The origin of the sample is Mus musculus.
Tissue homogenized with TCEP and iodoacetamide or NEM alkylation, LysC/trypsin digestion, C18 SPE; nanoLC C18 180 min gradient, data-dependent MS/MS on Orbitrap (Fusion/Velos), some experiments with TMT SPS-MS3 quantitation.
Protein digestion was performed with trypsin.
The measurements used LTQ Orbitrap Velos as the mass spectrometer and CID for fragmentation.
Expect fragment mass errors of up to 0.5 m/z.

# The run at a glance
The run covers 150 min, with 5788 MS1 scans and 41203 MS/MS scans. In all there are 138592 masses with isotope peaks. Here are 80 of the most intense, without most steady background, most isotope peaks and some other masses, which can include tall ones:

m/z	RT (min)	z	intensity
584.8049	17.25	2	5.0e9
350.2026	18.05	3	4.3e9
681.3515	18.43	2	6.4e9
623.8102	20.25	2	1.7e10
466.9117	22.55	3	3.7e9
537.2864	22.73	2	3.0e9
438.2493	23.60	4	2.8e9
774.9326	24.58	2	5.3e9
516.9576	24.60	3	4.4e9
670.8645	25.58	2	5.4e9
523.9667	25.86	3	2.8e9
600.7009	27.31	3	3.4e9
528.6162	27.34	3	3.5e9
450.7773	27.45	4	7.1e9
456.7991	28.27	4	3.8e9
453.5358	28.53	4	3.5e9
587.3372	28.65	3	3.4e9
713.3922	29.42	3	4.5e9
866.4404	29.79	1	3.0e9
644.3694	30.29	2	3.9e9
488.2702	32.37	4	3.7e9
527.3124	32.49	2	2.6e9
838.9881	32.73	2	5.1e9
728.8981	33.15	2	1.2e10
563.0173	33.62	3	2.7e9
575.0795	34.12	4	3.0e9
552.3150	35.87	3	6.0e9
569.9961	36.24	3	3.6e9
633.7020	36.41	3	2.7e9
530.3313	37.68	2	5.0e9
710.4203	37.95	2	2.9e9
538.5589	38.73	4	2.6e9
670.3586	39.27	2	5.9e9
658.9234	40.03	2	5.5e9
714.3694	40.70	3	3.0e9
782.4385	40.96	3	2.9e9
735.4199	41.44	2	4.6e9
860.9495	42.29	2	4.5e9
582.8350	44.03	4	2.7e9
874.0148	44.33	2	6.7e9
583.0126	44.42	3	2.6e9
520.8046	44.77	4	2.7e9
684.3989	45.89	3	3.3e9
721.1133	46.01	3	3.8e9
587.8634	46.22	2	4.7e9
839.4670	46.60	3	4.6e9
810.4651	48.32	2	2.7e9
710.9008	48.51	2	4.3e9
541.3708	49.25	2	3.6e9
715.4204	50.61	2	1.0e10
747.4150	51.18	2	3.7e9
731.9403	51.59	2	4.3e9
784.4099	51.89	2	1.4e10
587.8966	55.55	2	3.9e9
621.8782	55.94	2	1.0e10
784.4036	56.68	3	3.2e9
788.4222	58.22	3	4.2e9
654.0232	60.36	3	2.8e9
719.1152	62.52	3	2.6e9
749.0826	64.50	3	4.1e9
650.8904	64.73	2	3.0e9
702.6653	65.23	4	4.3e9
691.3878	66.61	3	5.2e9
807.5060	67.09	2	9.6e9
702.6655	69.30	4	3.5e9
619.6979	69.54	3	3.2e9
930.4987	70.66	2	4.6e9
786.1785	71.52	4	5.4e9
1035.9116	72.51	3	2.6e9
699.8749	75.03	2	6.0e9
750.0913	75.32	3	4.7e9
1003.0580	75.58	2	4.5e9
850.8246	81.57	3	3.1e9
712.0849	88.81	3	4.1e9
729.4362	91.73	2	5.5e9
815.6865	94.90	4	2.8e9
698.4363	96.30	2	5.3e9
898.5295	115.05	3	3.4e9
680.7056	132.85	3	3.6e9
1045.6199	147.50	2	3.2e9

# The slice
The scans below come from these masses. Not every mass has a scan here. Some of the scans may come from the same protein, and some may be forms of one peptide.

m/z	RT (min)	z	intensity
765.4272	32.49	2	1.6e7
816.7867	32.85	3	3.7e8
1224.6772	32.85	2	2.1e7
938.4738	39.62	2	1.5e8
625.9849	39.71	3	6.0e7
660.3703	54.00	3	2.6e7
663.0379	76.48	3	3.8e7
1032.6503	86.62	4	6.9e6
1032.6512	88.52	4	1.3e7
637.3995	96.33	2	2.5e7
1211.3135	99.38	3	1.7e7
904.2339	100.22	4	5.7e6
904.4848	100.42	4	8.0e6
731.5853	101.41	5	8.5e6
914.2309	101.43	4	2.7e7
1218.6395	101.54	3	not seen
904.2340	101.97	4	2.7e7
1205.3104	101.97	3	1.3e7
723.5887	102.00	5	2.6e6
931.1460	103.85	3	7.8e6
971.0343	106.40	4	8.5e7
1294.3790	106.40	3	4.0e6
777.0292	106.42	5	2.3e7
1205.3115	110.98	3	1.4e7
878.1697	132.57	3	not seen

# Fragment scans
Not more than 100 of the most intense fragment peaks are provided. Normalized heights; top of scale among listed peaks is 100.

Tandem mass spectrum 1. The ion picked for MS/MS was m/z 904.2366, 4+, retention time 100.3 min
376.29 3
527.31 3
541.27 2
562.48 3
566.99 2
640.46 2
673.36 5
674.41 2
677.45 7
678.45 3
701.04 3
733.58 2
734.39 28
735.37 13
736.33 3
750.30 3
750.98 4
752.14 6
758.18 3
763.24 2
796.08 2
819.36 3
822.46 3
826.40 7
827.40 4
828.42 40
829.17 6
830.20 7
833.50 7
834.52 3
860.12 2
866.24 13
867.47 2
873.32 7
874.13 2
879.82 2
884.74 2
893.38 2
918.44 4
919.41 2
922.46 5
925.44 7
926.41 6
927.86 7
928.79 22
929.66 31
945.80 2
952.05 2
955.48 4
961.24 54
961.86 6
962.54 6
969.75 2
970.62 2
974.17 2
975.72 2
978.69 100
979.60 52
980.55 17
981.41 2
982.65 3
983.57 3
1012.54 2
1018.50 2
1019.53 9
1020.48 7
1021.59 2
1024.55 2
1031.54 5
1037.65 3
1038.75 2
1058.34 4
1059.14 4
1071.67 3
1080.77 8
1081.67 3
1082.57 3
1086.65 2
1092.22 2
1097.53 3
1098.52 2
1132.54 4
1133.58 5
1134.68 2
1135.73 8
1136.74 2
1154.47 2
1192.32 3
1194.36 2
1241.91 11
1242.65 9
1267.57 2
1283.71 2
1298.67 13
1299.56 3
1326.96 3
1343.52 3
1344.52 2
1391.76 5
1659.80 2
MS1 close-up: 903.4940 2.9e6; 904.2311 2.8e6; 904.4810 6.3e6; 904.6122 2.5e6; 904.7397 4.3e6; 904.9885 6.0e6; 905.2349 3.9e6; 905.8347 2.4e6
Candidate peptides: no reliable match

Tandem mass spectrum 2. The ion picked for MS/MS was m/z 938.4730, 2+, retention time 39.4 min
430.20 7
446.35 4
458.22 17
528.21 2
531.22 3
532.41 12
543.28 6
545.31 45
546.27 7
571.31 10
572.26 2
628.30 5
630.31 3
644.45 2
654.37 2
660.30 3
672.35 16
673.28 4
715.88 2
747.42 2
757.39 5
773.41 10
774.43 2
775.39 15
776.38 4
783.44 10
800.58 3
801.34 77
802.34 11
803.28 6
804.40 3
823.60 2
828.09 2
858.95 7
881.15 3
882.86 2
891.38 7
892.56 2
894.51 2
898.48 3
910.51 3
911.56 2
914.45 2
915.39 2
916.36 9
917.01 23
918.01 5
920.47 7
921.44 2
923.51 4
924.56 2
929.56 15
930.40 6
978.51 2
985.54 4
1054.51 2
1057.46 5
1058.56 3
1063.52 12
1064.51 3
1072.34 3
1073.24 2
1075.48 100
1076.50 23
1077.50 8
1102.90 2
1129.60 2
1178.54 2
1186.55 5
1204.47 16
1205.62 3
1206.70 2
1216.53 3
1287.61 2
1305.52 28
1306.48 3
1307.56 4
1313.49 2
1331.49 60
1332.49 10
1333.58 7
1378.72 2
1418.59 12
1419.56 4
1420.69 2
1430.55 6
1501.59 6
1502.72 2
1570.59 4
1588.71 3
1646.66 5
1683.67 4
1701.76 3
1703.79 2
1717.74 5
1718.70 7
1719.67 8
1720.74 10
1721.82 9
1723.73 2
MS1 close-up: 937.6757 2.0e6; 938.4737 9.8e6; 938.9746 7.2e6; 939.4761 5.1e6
Candidate peptides: {"[TMT6plex]-C[Nethylmaleimide]LTEPSSGSDVASIR": 0.99}
Protein: Very long-chain specific acyl-CoA dehydrogenase, mitochondrial (Acadvl, P50544)
Peak assignments: y(5) = 545.31, y(6) = 660.30, y(9) = 891.38, y(11) = 1075.48, y(12) = 1204.47, y(13) = 1305.52, y(14) = 1418.59, b(1) = 458.22, b(2) = 571.31, b(3) = 672.35, b(4) = 801.34, b(5) = 898.48, b(6) = 985.54, b(8) = 1129.60, b(9) = 1216.53, b(10) = 1331.49, b(11) = 1430.55, b(12) = 1501.59, b(13) = 1588.71, b(14) = 1701.76, y(11)-H2O = 1057.46, y(12)-H2O = 1186.55, y(13)-H2O = 1287.61, b(3)-H2O = 654.37, b(4)-H2O = 783.44, b(7)-H2O = 1054.51, b(10)-H2O = 1313.49, b(13)-H2O = 1570.59, b(14)-H2O = 1683.67, a(1) = 430.20, a(2) = 543.28, a(4) = 773.41, precursor-H2O++ = 929.56, y(5) iso1 = 546.27, b(2) iso1 = 572.26, b(3) iso1 = 673.28, b(4) iso1 = 802.34, y(9) iso1 = 892.56, y(11)-H2O iso1 = 1058.56, y(11) iso1 = 1076.50, y(12) iso1 = 1205.62, y(13) iso1 = 1306.48, b(10) iso1 = 1332.49, y(14) iso1 = 1419.56, b(12) iso1 = 1502.72

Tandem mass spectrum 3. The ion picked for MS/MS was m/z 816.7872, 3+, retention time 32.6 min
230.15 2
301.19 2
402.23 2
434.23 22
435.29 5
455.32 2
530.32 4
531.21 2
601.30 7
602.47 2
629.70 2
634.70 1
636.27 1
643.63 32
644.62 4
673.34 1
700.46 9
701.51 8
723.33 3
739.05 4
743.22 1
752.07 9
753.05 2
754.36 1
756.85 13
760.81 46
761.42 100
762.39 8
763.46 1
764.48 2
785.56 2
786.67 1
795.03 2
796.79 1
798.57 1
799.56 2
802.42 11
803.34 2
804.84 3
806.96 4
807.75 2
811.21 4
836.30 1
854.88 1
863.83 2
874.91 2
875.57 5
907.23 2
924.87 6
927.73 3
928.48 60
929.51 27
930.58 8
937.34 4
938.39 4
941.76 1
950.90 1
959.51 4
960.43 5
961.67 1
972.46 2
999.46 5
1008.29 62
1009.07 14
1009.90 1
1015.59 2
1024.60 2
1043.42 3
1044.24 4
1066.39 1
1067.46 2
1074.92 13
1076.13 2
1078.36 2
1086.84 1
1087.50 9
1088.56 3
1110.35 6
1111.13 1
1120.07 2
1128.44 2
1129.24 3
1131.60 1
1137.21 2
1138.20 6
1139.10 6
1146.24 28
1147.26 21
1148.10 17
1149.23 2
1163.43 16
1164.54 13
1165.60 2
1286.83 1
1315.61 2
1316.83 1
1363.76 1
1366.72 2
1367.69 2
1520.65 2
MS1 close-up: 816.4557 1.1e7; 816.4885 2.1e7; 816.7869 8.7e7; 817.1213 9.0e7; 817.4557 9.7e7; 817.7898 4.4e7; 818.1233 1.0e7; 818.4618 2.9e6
Candidate peptides: {"[TMT6plex]-ATQAVLDK[TMT6plex]PETLSSDASTR": 0.99}
Protein: Very long-chain specific acyl-CoA dehydrogenase, mitochondrial (Acadvl, P50544)
Peak assignments: y(4) = 434.23, y(7) = 723.33, y(9) = 937.34, y(11) = 1163.43, y(12)++ = 760.81, y(14)++ = 874.91, y(16)++ = 960.43, y(18)++ = 1074.92, b(1) = 301.19, b(2) = 402.23, b(3) = 530.32, b(4) = 601.30, b(5) = 700.46, b(7) = 928.48, b(8)++ = 643.63, b(10)++ = 756.85, b(11)++ = 806.96, b(13)++ = 907.23, b(15)++ = 1008.29, b(17)++ = 1087.50, y(12)-H2O++ = 752.07, y(4) iso1 = 435.29, b(3) iso1 = 531.21, b(4) iso1 = 602.47, b(7) iso1 = 929.51, y(11) iso1 = 1164.54

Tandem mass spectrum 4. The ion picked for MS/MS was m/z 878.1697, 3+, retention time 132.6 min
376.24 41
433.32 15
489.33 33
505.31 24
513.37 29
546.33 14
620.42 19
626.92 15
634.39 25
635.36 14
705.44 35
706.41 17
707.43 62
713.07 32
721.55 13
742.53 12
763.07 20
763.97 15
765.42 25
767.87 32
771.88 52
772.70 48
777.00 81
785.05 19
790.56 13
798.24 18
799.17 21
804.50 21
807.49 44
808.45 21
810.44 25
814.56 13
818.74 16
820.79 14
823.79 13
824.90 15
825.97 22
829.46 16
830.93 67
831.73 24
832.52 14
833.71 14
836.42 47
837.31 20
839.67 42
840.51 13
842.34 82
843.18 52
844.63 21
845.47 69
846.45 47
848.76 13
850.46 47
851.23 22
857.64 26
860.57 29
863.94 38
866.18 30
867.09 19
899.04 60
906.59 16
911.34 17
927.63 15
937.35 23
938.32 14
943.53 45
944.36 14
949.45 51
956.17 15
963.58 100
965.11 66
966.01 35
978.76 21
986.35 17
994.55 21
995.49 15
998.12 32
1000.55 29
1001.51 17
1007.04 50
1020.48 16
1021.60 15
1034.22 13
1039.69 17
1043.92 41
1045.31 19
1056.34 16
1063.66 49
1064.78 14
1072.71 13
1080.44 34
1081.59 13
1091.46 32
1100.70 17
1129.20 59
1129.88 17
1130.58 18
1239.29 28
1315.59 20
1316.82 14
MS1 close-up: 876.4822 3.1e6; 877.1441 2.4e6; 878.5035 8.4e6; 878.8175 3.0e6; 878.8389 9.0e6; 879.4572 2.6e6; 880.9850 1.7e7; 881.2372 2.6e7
Candidate peptides: {"[TMT6plex]-AGK[TMT6plex]PVIC[Nethylmaleimide]ATQMLESMIK[TMT6plex]": 0.99}
Protein: Pyruvate kinase PKM (Pkm, P52480)
Peak assignments: y(1) = 376.24, y(2) = 489.33, y(3) = 620.42, y(4) = 707.43, y(5) = 836.42, y(6) = 949.45, y(7) = 1080.44, b(7)++ = 626.92, b(9)++ = 713.07, b(10)++ = 777.00, b(11)++ = 842.34, b(12)++ = 899.04, b(13)++ = 963.58, b(14)++ = 1007.04, b(15)++ = 1072.71, b(16)++ = 1129.20, y(5) iso1 = 837.31, y(7) iso1 = 1081.59

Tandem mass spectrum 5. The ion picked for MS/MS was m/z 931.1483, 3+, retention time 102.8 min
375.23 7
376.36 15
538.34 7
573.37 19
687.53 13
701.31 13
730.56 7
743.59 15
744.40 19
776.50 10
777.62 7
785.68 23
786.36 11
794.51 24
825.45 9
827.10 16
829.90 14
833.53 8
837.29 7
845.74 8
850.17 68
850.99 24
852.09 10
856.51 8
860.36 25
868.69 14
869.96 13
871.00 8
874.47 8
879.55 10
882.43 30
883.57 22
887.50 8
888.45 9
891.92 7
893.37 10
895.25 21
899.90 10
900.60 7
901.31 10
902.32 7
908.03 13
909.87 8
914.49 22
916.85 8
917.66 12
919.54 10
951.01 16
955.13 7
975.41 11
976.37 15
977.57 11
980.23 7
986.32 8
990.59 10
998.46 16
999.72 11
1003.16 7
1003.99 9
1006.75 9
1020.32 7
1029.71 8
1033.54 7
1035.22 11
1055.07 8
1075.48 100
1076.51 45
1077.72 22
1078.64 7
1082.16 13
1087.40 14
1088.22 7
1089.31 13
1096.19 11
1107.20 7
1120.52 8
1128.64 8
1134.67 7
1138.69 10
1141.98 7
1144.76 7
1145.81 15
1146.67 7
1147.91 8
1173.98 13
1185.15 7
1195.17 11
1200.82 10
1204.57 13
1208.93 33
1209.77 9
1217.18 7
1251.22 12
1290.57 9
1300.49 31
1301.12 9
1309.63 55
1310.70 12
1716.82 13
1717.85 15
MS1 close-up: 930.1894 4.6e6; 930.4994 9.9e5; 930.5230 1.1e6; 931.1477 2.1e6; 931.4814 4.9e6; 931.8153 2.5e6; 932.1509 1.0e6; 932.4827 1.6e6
Relative to scan 2, the neutral mass is about 915.49 Da heavier. Shared peaks include scan 2's y(11) and y(12). Moved by the same mass: scan 2's b(4) to 1716.82 (b(14) here).
Candidate peptides: {"[TMT6plex]-VASGQALAAFC[Nethylmaleimide]LTEPSSGSDVASIR": 0.90}
Protein: Very long-chain specific acyl-CoA dehydrogenase, mitochondrial (Acadvl, P50544)
Peak assignments: y(3) = 375.23, y(11) = 1075.48, y(11)++ = 538.34, y(12) = 1204.57, b(6) = 743.59, b(7) = 856.51, b(9) = 998.46, b(10) = 1145.81, b(13)++ = 794.51, b(14) = 1716.82, b(16)++ = 951.01, b(21)++ = 1173.98, b(22)++ = 1208.93, b(24)++ = 1309.63, y(7)-NH3 = 730.56, y(9)-NH3 = 874.47, b(10)-NH3 = 1128.64, b(13)-H2O++ = 785.68, b(14)-H2O++ = 850.17, b(24)-H2O++ = 1300.49, y(11) iso1 = 1076.51, b(10) iso1 = 1146.67, b(14) iso1 = 1717.85

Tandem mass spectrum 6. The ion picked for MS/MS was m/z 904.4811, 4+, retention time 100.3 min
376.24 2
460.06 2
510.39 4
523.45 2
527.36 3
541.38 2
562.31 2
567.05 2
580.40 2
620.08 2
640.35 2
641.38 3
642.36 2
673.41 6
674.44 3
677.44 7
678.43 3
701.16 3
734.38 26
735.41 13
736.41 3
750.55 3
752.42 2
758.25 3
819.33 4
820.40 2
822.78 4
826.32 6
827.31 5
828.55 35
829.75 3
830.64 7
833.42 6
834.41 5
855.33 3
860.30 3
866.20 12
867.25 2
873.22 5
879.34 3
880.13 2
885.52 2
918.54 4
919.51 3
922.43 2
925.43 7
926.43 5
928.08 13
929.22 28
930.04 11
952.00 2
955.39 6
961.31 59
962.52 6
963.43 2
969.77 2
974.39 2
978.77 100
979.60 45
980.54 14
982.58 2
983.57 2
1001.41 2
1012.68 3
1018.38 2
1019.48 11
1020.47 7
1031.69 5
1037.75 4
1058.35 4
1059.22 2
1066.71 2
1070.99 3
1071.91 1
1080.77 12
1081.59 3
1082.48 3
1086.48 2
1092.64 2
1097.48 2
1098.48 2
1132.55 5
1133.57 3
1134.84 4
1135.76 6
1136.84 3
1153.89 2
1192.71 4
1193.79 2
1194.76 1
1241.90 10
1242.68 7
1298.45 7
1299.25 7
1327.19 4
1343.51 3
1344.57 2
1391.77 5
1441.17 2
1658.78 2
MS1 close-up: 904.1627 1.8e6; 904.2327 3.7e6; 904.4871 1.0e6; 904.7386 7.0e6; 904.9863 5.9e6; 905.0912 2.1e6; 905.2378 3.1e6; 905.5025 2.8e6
Candidate peptides: none found

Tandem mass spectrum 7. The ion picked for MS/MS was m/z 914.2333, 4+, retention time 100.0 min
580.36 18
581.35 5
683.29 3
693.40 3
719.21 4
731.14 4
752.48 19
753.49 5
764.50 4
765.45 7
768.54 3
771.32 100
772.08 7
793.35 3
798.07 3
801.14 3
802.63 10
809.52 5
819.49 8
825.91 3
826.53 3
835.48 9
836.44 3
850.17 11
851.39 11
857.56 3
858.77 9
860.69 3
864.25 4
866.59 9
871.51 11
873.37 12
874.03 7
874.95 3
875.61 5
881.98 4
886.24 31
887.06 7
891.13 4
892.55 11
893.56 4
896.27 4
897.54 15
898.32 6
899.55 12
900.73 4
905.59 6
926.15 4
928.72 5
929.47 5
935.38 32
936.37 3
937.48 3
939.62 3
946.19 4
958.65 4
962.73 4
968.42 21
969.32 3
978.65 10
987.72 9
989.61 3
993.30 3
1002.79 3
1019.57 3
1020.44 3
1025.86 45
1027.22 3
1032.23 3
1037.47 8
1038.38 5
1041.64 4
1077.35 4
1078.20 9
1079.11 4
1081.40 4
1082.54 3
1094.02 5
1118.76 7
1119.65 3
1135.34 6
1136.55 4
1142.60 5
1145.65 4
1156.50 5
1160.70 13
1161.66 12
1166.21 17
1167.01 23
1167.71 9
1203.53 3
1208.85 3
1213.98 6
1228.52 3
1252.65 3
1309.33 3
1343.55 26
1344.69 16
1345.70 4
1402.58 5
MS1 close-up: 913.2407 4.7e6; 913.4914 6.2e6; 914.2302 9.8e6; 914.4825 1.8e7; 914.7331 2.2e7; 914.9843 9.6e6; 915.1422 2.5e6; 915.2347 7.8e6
Candidate peptides: {"[TMT6plex]-ASNTSEVYFDGVK[TMT6plex]VPSENVLGEVGDGFK[TMT6plex] + a sodium ion in place of a proton (+21.982 Da) (site open)": 0.90}
Protein: Very long-chain specific acyl-CoA dehydrogenase, mitochondrial (Acadvl, P50544)
Peak assignments: y(3) = 580.36, y(5) = 752.48, y(8) = 1037.47, y(14)++ = 850.17, y(15)++ = 899.55, y(16)++ = 1078.20, y(18)+++ = 771.32, y(20)+++ = 858.77, b(6) = 819.49, b(9) = 1228.52, b(10) = 1343.55, b(14)++ = 978.65, y(3) iso1 = 581.35, y(5) iso1 = 753.49, y(8) iso1 = 1038.38, b(10) iso1 = 1344.69

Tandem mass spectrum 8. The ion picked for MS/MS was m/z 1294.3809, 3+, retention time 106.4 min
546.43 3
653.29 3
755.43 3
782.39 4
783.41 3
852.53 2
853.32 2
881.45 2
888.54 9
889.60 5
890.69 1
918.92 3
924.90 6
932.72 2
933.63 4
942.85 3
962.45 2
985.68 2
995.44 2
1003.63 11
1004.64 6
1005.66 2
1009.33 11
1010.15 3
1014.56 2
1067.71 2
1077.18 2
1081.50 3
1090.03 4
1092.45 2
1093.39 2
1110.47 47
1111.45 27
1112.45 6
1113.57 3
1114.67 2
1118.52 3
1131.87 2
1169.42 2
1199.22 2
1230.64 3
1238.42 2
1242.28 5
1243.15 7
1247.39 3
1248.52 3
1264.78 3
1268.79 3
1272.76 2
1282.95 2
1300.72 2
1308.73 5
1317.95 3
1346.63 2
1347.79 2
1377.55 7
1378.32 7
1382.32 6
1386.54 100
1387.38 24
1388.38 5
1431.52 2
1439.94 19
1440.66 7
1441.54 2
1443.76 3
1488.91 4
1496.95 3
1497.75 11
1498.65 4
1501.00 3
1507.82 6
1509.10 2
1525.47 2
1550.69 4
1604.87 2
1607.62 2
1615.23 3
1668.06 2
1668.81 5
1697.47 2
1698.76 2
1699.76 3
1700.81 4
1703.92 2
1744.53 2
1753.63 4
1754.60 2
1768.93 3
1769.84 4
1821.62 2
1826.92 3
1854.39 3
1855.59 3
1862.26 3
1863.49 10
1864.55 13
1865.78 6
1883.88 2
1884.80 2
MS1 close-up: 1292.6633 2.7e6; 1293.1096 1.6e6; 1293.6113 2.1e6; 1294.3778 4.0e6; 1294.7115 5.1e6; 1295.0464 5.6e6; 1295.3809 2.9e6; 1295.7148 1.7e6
Candidate peptides: {"[TMT6plex]-FFEEVNDPAK[TMT6plex]NDALEK[TMT6plex]VEDDTLQGLK[TMT6plex]": 0.99}
Protein: Very long-chain specific acyl-CoA dehydrogenase, mitochondrial (Acadvl, P50544)
Peak assignments: y(3) = 546.43, y(6) = 888.54, y(7) = 1003.63, y(8) = 1118.52, y(14)++ = 1009.33, y(19)++ = 1386.54, y(20)++ = 1443.76, y(21)++ = 1501.00, b(3) = 653.29, b(4) = 782.39, b(5) = 881.45, b(6) = 995.44, b(7) = 1110.47, b(18)++ = 1382.32, b(19)++ = 1439.94, b(20)++ = 1497.75, y(9)-NH3 = 1230.64, b(4) iso1 = 783.41, y(6) iso1 = 889.60, y(7) iso1 = 1004.64, b(7) iso1 = 1111.45

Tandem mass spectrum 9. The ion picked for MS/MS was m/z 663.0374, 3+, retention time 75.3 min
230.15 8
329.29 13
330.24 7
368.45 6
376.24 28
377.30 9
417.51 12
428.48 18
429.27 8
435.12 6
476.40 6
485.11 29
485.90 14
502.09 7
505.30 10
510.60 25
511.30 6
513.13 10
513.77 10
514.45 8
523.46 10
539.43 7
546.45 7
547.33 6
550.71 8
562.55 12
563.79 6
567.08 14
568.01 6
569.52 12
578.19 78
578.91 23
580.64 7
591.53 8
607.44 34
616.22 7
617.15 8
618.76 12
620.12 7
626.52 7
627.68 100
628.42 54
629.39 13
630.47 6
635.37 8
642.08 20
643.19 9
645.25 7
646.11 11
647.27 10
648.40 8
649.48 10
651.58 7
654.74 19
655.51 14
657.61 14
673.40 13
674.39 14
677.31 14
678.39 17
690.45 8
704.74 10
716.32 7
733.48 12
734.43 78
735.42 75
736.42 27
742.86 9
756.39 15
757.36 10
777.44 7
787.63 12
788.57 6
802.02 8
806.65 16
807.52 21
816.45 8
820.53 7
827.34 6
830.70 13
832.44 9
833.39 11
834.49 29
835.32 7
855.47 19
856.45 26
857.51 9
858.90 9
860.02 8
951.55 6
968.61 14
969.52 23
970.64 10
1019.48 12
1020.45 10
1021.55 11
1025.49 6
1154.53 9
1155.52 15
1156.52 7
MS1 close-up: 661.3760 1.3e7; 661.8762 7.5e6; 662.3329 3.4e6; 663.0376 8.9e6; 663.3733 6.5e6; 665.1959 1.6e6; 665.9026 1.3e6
Candidate peptides: {"[TMT6plex]-VPSENVLGEVGD[Dehydrated]GFK[TMT6plex]": 0.85, "another sequence or form": 0.15}
Protein: Very long-chain specific acyl-CoA dehydrogenase, mitochondrial (Acadvl, P50544)
Peak assignments: y(1) = 376.24, y(2) = 523.46, y(4) = 677.31, y(5) = 734.43, y(6) = 833.39, y(8) = 1019.48, y(8)++ = 510.60, y(9)++ = 567.08, y(11)++ = 673.40, b(1) = 329.29, b(5) = 756.39, b(6) = 855.47, b(7) = 968.61, b(8) = 1025.49, b(8)++ = 513.77, b(9) = 1154.53, b(9)++ = 578.19, b(10)++ = 627.68, b(14)++ = 806.65, y(2)-H2O = 505.30, y(5)-H2O = 716.32, y(6)-NH3 = 816.45, y(10)-H2O++ = 607.44, b(7)-NH3 = 951.55, y(1) iso1 = 377.30

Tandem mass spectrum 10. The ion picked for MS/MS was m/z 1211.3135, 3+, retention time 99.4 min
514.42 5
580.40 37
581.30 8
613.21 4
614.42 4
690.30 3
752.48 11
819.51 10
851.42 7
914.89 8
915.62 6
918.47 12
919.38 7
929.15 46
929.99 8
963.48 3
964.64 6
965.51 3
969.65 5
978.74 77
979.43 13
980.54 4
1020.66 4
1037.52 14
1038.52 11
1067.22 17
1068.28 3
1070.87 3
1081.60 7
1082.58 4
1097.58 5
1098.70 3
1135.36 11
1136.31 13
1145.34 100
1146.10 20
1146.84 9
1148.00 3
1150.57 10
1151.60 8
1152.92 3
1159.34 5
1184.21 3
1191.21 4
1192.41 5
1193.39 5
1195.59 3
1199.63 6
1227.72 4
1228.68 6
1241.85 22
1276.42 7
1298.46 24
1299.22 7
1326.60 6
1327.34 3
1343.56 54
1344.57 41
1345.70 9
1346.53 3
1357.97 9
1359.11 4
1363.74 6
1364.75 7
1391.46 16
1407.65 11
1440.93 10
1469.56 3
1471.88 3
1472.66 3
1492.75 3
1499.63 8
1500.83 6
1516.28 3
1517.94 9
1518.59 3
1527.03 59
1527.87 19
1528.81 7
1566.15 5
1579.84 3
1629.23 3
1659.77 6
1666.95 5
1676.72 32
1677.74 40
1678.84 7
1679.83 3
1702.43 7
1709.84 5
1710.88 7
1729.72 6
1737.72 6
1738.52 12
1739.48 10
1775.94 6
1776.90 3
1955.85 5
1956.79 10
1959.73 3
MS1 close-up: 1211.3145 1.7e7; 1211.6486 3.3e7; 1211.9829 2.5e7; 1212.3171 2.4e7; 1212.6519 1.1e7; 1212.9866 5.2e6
Against scan 7, the neutral mass is about 21.99 Da lighter. Shared peaks include scan 7's b(6), b(9), b(10), b(14)++, y(3), y(5) and y(8). Shifted by that mass, divided by the ion's charge: scan 7's y(16)++ to 1067.22.
Candidate peptides: {"[TMT6plex]-ASNTSEVYFDGVK[TMT6plex]VPSENVLGEVGDGFK[TMT6plex]": 0.99}
Protein: Very long-chain specific acyl-CoA dehydrogenase, mitochondrial (Acadvl, P50544)
Peak assignments: y(3) = 580.40, y(5) = 752.48, y(8) = 1037.52, y(9) = 1150.57, y(11) = 1363.74, y(12) = 1492.75, y(13) = 1579.84, y(14) = 1676.72, y(15) = 1775.94, y(16)++ = 1067.22, y(18)++ = 1145.34, y(20)++ = 1276.42, y(21)++ = 1357.97, y(22)++ = 1407.65, b(5) = 690.30, b(6) = 819.51, b(7) = 918.47, b(8) = 1081.60, b(9) = 1228.68, b(10) = 1343.56, b(12) = 1499.63, b(13)++ = 929.15, b(14)++ = 978.74, b(17)++ = 1135.36, b(19)++ = 1241.85, b(20)++ = 1298.46, b(22)++ = 1391.46, b(23)++ = 1440.93, b(25)++ = 1527.03, y(7)-NH3 = 963.48, y(18)-H2O++ = 1136.31, b(25)-H2O++ = 1517.94, y(3) iso1 = 581.30, b(7) iso1 = 919.38, y(8) iso1 = 1038.52, b(8) iso1 = 1082.58, y(9) iso1 = 1151.60, b(10) iso1 = 1344.57, y(14) iso1 = 1677.74, y(15) iso1 = 1776.90

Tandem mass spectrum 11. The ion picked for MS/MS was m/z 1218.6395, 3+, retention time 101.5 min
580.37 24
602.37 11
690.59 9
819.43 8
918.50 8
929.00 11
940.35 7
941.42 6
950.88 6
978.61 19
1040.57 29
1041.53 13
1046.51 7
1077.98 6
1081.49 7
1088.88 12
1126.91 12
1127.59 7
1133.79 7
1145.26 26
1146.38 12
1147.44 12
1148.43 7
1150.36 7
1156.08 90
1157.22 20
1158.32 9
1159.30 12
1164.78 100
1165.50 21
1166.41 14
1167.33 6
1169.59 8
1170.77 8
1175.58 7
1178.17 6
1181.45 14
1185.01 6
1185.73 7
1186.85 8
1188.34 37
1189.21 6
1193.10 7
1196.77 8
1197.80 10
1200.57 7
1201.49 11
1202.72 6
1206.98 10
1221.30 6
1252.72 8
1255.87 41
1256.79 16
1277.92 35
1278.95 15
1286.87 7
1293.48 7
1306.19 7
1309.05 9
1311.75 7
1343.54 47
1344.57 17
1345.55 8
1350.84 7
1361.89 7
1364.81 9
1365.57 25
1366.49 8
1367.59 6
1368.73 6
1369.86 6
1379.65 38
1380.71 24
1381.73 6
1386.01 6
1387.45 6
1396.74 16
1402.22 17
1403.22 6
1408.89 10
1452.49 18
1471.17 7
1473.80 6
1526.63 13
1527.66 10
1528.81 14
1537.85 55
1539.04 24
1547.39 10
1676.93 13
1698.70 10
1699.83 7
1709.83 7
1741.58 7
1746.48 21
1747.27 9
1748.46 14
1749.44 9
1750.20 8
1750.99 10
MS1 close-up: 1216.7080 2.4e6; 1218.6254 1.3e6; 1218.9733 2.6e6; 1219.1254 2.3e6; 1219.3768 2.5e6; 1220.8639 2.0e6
The same neutral mass as scan 7, in a different charge state, but 2 min later. Shared peaks include that scan's b(6), b(10), b(14)++ and y(3).
Candidate peptides: {"[TMT6plex]-ASNTSEVYFDGVK[TMT6plex]VPSENVLGEVGDGFK[TMT6plex] with a sodium ion in place of a proton (+21.982 Da); the site is not settled": 0.90}
Protein: Very long-chain specific acyl-CoA dehydrogenase, mitochondrial (Acadvl, P50544)
Peak assignments: y(3) = 580.37, y(14) = 1698.70, y(17)++ = 1127.59, y(18)++ = 1156.08, y(21)++ = 1368.73, y(24)++ = 1526.63, b(6) = 819.43, b(7) = 918.50, b(8) = 1081.49, b(10) = 1343.54, b(13)++ = 929.00, b(14)++ = 978.61, b(19)++ = 1252.72, b(20)++ = 1309.05, b(22)++ = 1402.22, b(25)++ = 1537.85, b(25)-H2O++ = 1528.81, b(10) iso1 = 1344.57, y(14) iso1 = 1699.83

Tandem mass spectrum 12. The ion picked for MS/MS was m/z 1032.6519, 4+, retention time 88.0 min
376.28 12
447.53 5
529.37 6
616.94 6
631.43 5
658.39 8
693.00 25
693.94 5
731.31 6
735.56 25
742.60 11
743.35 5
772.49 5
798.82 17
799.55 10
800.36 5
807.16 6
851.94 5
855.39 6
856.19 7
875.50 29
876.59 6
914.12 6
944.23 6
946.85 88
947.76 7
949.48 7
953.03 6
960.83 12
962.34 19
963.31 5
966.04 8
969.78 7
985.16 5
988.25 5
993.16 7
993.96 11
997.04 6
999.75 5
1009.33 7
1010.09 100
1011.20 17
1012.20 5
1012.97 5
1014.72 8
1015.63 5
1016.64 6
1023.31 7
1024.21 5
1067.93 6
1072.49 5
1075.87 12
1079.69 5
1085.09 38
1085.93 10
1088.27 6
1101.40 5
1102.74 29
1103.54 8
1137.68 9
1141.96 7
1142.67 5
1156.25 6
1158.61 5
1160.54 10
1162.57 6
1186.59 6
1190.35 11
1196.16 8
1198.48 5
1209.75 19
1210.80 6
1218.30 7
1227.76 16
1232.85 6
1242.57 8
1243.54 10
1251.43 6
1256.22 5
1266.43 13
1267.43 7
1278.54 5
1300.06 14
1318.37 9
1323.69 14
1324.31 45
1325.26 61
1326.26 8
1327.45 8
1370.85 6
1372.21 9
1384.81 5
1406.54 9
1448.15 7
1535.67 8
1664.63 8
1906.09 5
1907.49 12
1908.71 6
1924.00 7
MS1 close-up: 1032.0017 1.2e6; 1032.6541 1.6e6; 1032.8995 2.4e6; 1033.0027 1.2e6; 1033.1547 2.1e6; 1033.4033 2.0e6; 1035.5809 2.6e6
Candidate peptides: {"[TMT6plex]-DK[TMT6plex]PLK[TMT6plex]DVIIVDSGK[TMT6plex]IEVEK[TMT6plex]PFAIAK[TMT6plex]": 0.99}
Protein: Peptidyl-prolyl cis-trans isomerase B (Ppib, P24369)
Peak assignments: y(1) = 376.28, y(4) = 631.43, y(6) = 875.50, y(7) = 1232.85, y(7)++ = 616.94, y(14)++ = 1102.74, y(14)+++ = 735.56, y(15)++ = 1160.54, y(16)++ = 1209.75, y(17)++ = 1266.43, y(19)++ = 1372.21, b(3) = 799.55, b(6) = 1384.81, b(6)++ = 693.00, b(7)++ = 742.60, b(18)+++ = 966.04, b(19)+++ = 1085.09, b(22)+++ = 1190.35, b(16)-H2O++ = 1325.26, b(3) iso1 = 800.36, y(6) iso1 = 876.59

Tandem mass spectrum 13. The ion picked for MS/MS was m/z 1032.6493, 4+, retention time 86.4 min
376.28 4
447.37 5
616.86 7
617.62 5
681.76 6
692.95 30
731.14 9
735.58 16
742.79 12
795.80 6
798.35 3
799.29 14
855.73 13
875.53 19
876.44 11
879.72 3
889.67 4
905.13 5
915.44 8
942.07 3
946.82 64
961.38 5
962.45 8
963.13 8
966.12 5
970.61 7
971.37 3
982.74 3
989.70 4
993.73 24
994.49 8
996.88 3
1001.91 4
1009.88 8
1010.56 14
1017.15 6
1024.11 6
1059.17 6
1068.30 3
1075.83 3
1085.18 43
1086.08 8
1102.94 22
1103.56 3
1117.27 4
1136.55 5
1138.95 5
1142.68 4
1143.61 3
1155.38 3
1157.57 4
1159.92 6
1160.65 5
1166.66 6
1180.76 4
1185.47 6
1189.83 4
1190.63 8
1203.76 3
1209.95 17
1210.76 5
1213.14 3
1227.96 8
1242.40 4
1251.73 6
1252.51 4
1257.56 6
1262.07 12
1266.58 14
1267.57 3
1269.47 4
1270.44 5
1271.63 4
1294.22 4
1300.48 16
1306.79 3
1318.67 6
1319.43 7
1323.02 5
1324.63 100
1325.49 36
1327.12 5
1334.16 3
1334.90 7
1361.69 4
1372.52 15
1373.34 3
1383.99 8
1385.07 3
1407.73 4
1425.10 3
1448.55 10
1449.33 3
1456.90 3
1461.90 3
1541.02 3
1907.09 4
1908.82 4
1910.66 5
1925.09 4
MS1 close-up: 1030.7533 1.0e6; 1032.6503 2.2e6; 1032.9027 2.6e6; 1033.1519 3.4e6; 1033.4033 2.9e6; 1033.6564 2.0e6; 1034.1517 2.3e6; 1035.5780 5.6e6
The same precursor as scan 12, but 2 min earlier. Shared peaks include scan 12's b(19)+++, y(1), y(6), y(14)++, y(14)+++, y(16)++, y(17)++ and y(19)++.
Candidate peptides: {"[TMT6plex]-DK[TMT6plex]PLK[TMT6plex]DVIIVDSGK[TMT6plex]IEVEK[TMT6plex]PFAIAK[TMT6plex]": 0.99}
Protein: Peptidyl-prolyl cis-trans isomerase B (Ppib, P24369)
Peak assignments: y(1) = 376.28, y(2) = 447.37, y(6) = 875.53, y(9)++ = 731.14, y(13)++ = 1059.17, y(14)++ = 1102.94, y(14)+++ = 735.58, y(16)++ = 1209.95, y(17)++ = 1266.58, y(18)++ = 1323.02, y(19)++ = 1372.52, y(19)+++ = 915.44, y(24)+++ = 1262.07, b(6)++ = 692.95, b(7)++ = 742.79, b(9)++ = 855.73, b(17)++ = 1383.99, b(18)++ = 1448.55, b(19)+++ = 1085.18, b(23)+++ = 1227.96, b(8)++ or b(3) = 799.29, y(6) iso1 = 876.44

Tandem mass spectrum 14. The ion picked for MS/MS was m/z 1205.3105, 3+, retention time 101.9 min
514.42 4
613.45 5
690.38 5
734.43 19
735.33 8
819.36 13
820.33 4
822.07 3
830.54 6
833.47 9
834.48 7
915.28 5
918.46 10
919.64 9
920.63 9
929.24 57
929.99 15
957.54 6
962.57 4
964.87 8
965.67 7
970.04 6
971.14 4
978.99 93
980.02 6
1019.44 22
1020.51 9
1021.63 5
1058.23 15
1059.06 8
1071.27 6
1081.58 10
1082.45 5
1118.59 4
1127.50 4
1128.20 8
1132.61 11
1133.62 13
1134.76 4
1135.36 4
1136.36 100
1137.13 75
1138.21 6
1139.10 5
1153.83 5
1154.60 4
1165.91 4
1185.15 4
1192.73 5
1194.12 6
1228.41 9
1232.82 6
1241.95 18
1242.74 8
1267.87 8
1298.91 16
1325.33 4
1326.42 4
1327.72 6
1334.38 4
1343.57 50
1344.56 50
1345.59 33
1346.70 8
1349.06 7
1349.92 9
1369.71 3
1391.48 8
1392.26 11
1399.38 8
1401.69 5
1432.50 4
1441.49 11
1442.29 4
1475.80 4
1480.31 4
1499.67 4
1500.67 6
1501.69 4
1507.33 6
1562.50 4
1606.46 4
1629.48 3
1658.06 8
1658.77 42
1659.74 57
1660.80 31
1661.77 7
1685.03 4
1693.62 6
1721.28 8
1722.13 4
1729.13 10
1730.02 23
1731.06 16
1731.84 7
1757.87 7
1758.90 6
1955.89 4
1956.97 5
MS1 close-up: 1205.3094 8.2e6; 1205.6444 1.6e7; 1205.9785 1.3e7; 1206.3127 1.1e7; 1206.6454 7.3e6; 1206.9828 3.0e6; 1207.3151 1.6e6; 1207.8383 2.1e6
Compared with scan 10, the neutral mass is about 18.01 Da lighter. Recurring here: scan 10's b(7), b(8), b(9), b(10), b(12), b(13)++, b(14)++ and b(19)++. Moved by the same mass: that scan's y(5) to 734.43, y(8) to 1019.44, y(9) to 1132.61, y(14) to 1658.77, y(15) to 1757.87.
Candidate peptides: {"[TMT6plex]-ASNTSEVYFDGVK[TMT6plex]VPSENVLGEVGD[Dehydrated]GFK[TMT6plex]": 0.85, "another sequence or form": 0.15}
Protein: Very long-chain specific acyl-CoA dehydrogenase, mitochondrial (Acadvl, P50544)
Peak assignments: y(5) = 734.43, y(6) = 833.47, y(7) = 962.57, y(8) = 1019.44, y(9) = 1132.61, y(14) = 1658.77, y(15) = 1757.87, y(16)++ = 1058.23, y(18)++ = 1136.36, b(5) = 690.38, b(6) = 819.36, b(7) = 918.46, b(8) = 1081.58, b(9) = 1228.41, b(10) = 1343.57, b(12) = 1499.67, b(13)++ = 929.24, b(14)++ = 978.99, b(19)++ = 1241.95, y(11)-H2O = 1327.72, y(5) iso1 = 735.33, b(6) iso1 = 820.33, y(8) iso1 = 1020.51, b(8) iso1 = 1082.45, b(10) iso1 = 1344.56, y(15) iso1 = 1758.90

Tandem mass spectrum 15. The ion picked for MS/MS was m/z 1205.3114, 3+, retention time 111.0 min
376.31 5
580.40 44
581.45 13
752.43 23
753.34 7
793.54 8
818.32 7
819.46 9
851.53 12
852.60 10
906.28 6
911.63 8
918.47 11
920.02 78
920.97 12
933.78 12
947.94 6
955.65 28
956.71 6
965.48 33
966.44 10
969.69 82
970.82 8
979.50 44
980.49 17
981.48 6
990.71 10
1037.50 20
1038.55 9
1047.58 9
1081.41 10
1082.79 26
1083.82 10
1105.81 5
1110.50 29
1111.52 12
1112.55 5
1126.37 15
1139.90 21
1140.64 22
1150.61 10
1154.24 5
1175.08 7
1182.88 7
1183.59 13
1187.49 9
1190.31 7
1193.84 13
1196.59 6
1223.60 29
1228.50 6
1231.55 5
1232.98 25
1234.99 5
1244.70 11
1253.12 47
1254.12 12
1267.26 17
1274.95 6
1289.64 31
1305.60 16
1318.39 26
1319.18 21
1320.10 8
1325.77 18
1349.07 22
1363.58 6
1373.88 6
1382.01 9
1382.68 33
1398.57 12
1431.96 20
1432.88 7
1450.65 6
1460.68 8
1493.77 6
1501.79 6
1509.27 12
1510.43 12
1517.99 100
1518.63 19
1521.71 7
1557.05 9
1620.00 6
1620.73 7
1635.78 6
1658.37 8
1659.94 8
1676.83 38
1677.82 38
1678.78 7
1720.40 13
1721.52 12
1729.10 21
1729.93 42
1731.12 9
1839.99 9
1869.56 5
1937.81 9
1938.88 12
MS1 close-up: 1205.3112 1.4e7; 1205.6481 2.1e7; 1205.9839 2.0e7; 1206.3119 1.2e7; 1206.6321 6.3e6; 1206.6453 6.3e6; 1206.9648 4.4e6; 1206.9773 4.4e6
Same precursor as scan 14, but 9 min later. A modification may sit on another residue here, which would move the fragments between the two sites. The peaks in common include that scan's b(6), b(7), b(8) and b(9).
Candidate peptides: {"[TMT6plex]-ASNTSEVYFD[Dehydrated]GVK[TMT6plex]VPSENVLGEVGDGFK[TMT6plex]": 0.90}
Protein: Very long-chain specific acyl-CoA dehydrogenase, mitochondrial (Acadvl, P50544)
Peak assignments: y(1) = 376.31, y(3) = 580.40, y(5) = 752.43, y(6) = 851.53, y(7) = 980.49, y(8) = 1037.50, y(9) = 1150.61, y(14) = 1676.83, y(19)++ = 1193.84, y(20)++ = 1267.26, y(21)++ = 1349.07, y(22)++ = 1398.57, y(25)++ = 1557.05, b(6) = 819.46, b(7) = 918.47, b(8) = 1081.41, b(9) = 1228.50, b(10) = 1325.77, b(11) = 1382.68, b(13)++ = 920.02, b(14)++ = 969.69, b(17)++ = 1126.37, b(18)++ = 1183.59, b(19)++ = 1232.98, b(20)++ = 1289.64, b(23)++ = 1431.96, b(24)++ = 1460.68, b(25)++ = 1517.99, b(27)++ = 1620.00, b(19)-H2O++ = 1223.60, y(3) iso1 = 581.45, y(5) iso1 = 753.34, y(7) iso1 = 981.48, y(8) iso1 = 1038.55, y(14) iso1 = 1677.82

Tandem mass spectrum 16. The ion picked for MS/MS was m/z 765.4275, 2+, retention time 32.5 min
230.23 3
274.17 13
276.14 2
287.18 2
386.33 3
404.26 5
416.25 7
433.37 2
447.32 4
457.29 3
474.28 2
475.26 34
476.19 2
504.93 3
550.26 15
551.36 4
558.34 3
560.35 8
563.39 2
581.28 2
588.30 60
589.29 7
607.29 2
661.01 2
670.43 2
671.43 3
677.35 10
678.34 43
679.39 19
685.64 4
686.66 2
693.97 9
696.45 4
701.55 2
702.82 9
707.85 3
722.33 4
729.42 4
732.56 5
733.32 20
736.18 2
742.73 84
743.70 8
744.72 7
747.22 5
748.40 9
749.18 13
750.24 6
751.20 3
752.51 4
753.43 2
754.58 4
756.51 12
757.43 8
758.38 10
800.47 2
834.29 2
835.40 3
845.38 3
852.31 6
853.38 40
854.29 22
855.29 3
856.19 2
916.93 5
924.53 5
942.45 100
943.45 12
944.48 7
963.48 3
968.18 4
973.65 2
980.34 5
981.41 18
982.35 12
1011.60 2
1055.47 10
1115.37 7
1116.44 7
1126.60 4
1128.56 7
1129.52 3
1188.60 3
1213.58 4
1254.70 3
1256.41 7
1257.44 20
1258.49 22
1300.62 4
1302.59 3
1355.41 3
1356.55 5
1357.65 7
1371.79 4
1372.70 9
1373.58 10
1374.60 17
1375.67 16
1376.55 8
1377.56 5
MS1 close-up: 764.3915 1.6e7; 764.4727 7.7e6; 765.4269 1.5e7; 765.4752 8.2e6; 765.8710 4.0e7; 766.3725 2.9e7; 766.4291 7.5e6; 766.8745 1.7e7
Candidate peptides: {"[TMT6plex]-SSAIPSPC[Nethylmaleimide]GK[TMT6plex]": 0.99}
Protein: Very long-chain specific acyl-CoA dehydrogenase, mitochondrial (Acadvl, P50544)
Peak assignments: y(2) = 433.37, y(4) = 758.38, y(5) = 845.38, y(6) = 942.45, y(7) = 1055.47, y(8) = 1126.60, y(9) = 1213.58, y(9)++ = 607.29, b(2) = 404.26, b(3) = 475.26, b(4) = 588.30, y(2)-NH3 = 416.25, y(6)-H2O = 924.53, b(3)-H2O = 457.29, a(3) = 447.32, a(4) = 560.35, precursor-H2O++ = 756.51, b(3) iso1 = 476.19, b(4) iso1 = 589.29, y(6) iso1 = 943.45

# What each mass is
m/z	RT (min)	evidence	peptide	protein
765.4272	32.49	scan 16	[TMT6plex]-SSAIPSPC[Nethylmaleimide]GK[TMT6plex]	Acadvl
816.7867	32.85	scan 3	[TMT6plex]-ATQAVLDK[TMT6plex]PETLSSDASTR	Acadvl
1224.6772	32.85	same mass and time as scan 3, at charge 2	[TMT6plex]-ATQAVLDK[TMT6plex]PETLSSDASTR	Acadvl
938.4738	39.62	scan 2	[TMT6plex]-C[Nethylmaleimide]LTEPSSGSDVASIR	Acadvl
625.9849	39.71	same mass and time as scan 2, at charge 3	[TMT6plex]-C[Nethylmaleimide]LTEPSSGSDVASIR	Acadvl
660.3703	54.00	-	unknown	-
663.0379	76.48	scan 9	[TMT6plex]-VPSENVLGEVGD[Dehydrated]GFK[TMT6plex]	Acadvl
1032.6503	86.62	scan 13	[TMT6plex]-DK[TMT6plex]PLK[TMT6plex]DVIIVDSGK[TMT6plex]IEVEK[TMT6plex]PFAIAK[TMT6plex]	Ppib
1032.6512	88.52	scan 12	[TMT6plex]-DK[TMT6plex]PLK[TMT6plex]DVIIVDSGK[TMT6plex]IEVEK[TMT6plex]PFAIAK[TMT6plex]	Ppib
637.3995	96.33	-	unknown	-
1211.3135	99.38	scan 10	[TMT6plex]-ASNTSEVYFDGVK[TMT6plex]VPSENVLGEVGDGFK[TMT6plex]	Acadvl
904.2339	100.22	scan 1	unknown	-
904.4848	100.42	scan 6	unknown	-
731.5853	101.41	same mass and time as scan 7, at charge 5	[TMT6plex]-ASNTSEVYFDGVK[TMT6plex]VPSENVLGEVGDGFK[TMT6plex] with a sodium ion in place of a proton (+21.982 Da) (unlocalised)	Acadvl
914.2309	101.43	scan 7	[TMT6plex]-ASNTSEVYFDGVK[TMT6plex]VPSENVLGEVGDGFK[TMT6plex] with a sodium ion in place of a proton (+21.982 Da) (unlocalised)	Acadvl
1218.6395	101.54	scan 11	[TMT6plex]-ASNTSEVYFDGVK[TMT6plex]VPSENVLGEVGDGFK[TMT6plex] and a sodium ion in place of a proton (+21.982 Da), position not fixed by the fragments	Acadvl
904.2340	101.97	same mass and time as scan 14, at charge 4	[TMT6plex]-ASNTSEVYFDGVK[TMT6plex]VPSENVLGEVGD[Dehydrated]GFK[TMT6plex]	Acadvl
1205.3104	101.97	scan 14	[TMT6plex]-ASNTSEVYFDGVK[TMT6plex]VPSENVLGEVGD[Dehydrated]GFK[TMT6plex]	Acadvl
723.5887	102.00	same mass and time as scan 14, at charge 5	[TMT6plex]-ASNTSEVYFDGVK[TMT6plex]VPSENVLGEVGD[Dehydrated]GFK[TMT6plex]	Acadvl
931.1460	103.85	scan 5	[TMT6plex]-VASGQALAAFC[Nethylmaleimide]LTEPSSGSDVASIR	Acadvl
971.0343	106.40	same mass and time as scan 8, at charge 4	[TMT6plex]-FFEEVNDPAK[TMT6plex]NDALEK[TMT6plex]VEDDTLQGLK[TMT6plex]	Acadvl
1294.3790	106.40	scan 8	[TMT6plex]-FFEEVNDPAK[TMT6plex]NDALEK[TMT6plex]VEDDTLQGLK[TMT6plex]	Acadvl
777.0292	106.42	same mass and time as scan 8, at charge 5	[TMT6plex]-FFEEVNDPAK[TMT6plex]NDALEK[TMT6plex]VEDDTLQGLK[TMT6plex]	Acadvl
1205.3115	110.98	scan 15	[TMT6plex]-ASNTSEVYFD[Dehydrated]GVK[TMT6plex]VPSENVLGEVGDGFK[TMT6plex]	Acadvl
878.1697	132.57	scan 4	[TMT6plex]-AGK[TMT6plex]PVIC[Nethylmaleimide]ATQMLESMIK[TMT6plex]	Pkm

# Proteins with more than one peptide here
- Scans 2, 3, 5, 7, 8, 9, 10, 11, 14, 15 and 16: 7 peptides of Very long-chain specific acyl-CoA dehydrogenase, mitochondrial (Acadvl, P50544). These scans cover residues 45-63, 113-138, 206-240 and 305-332 of its 656 residues.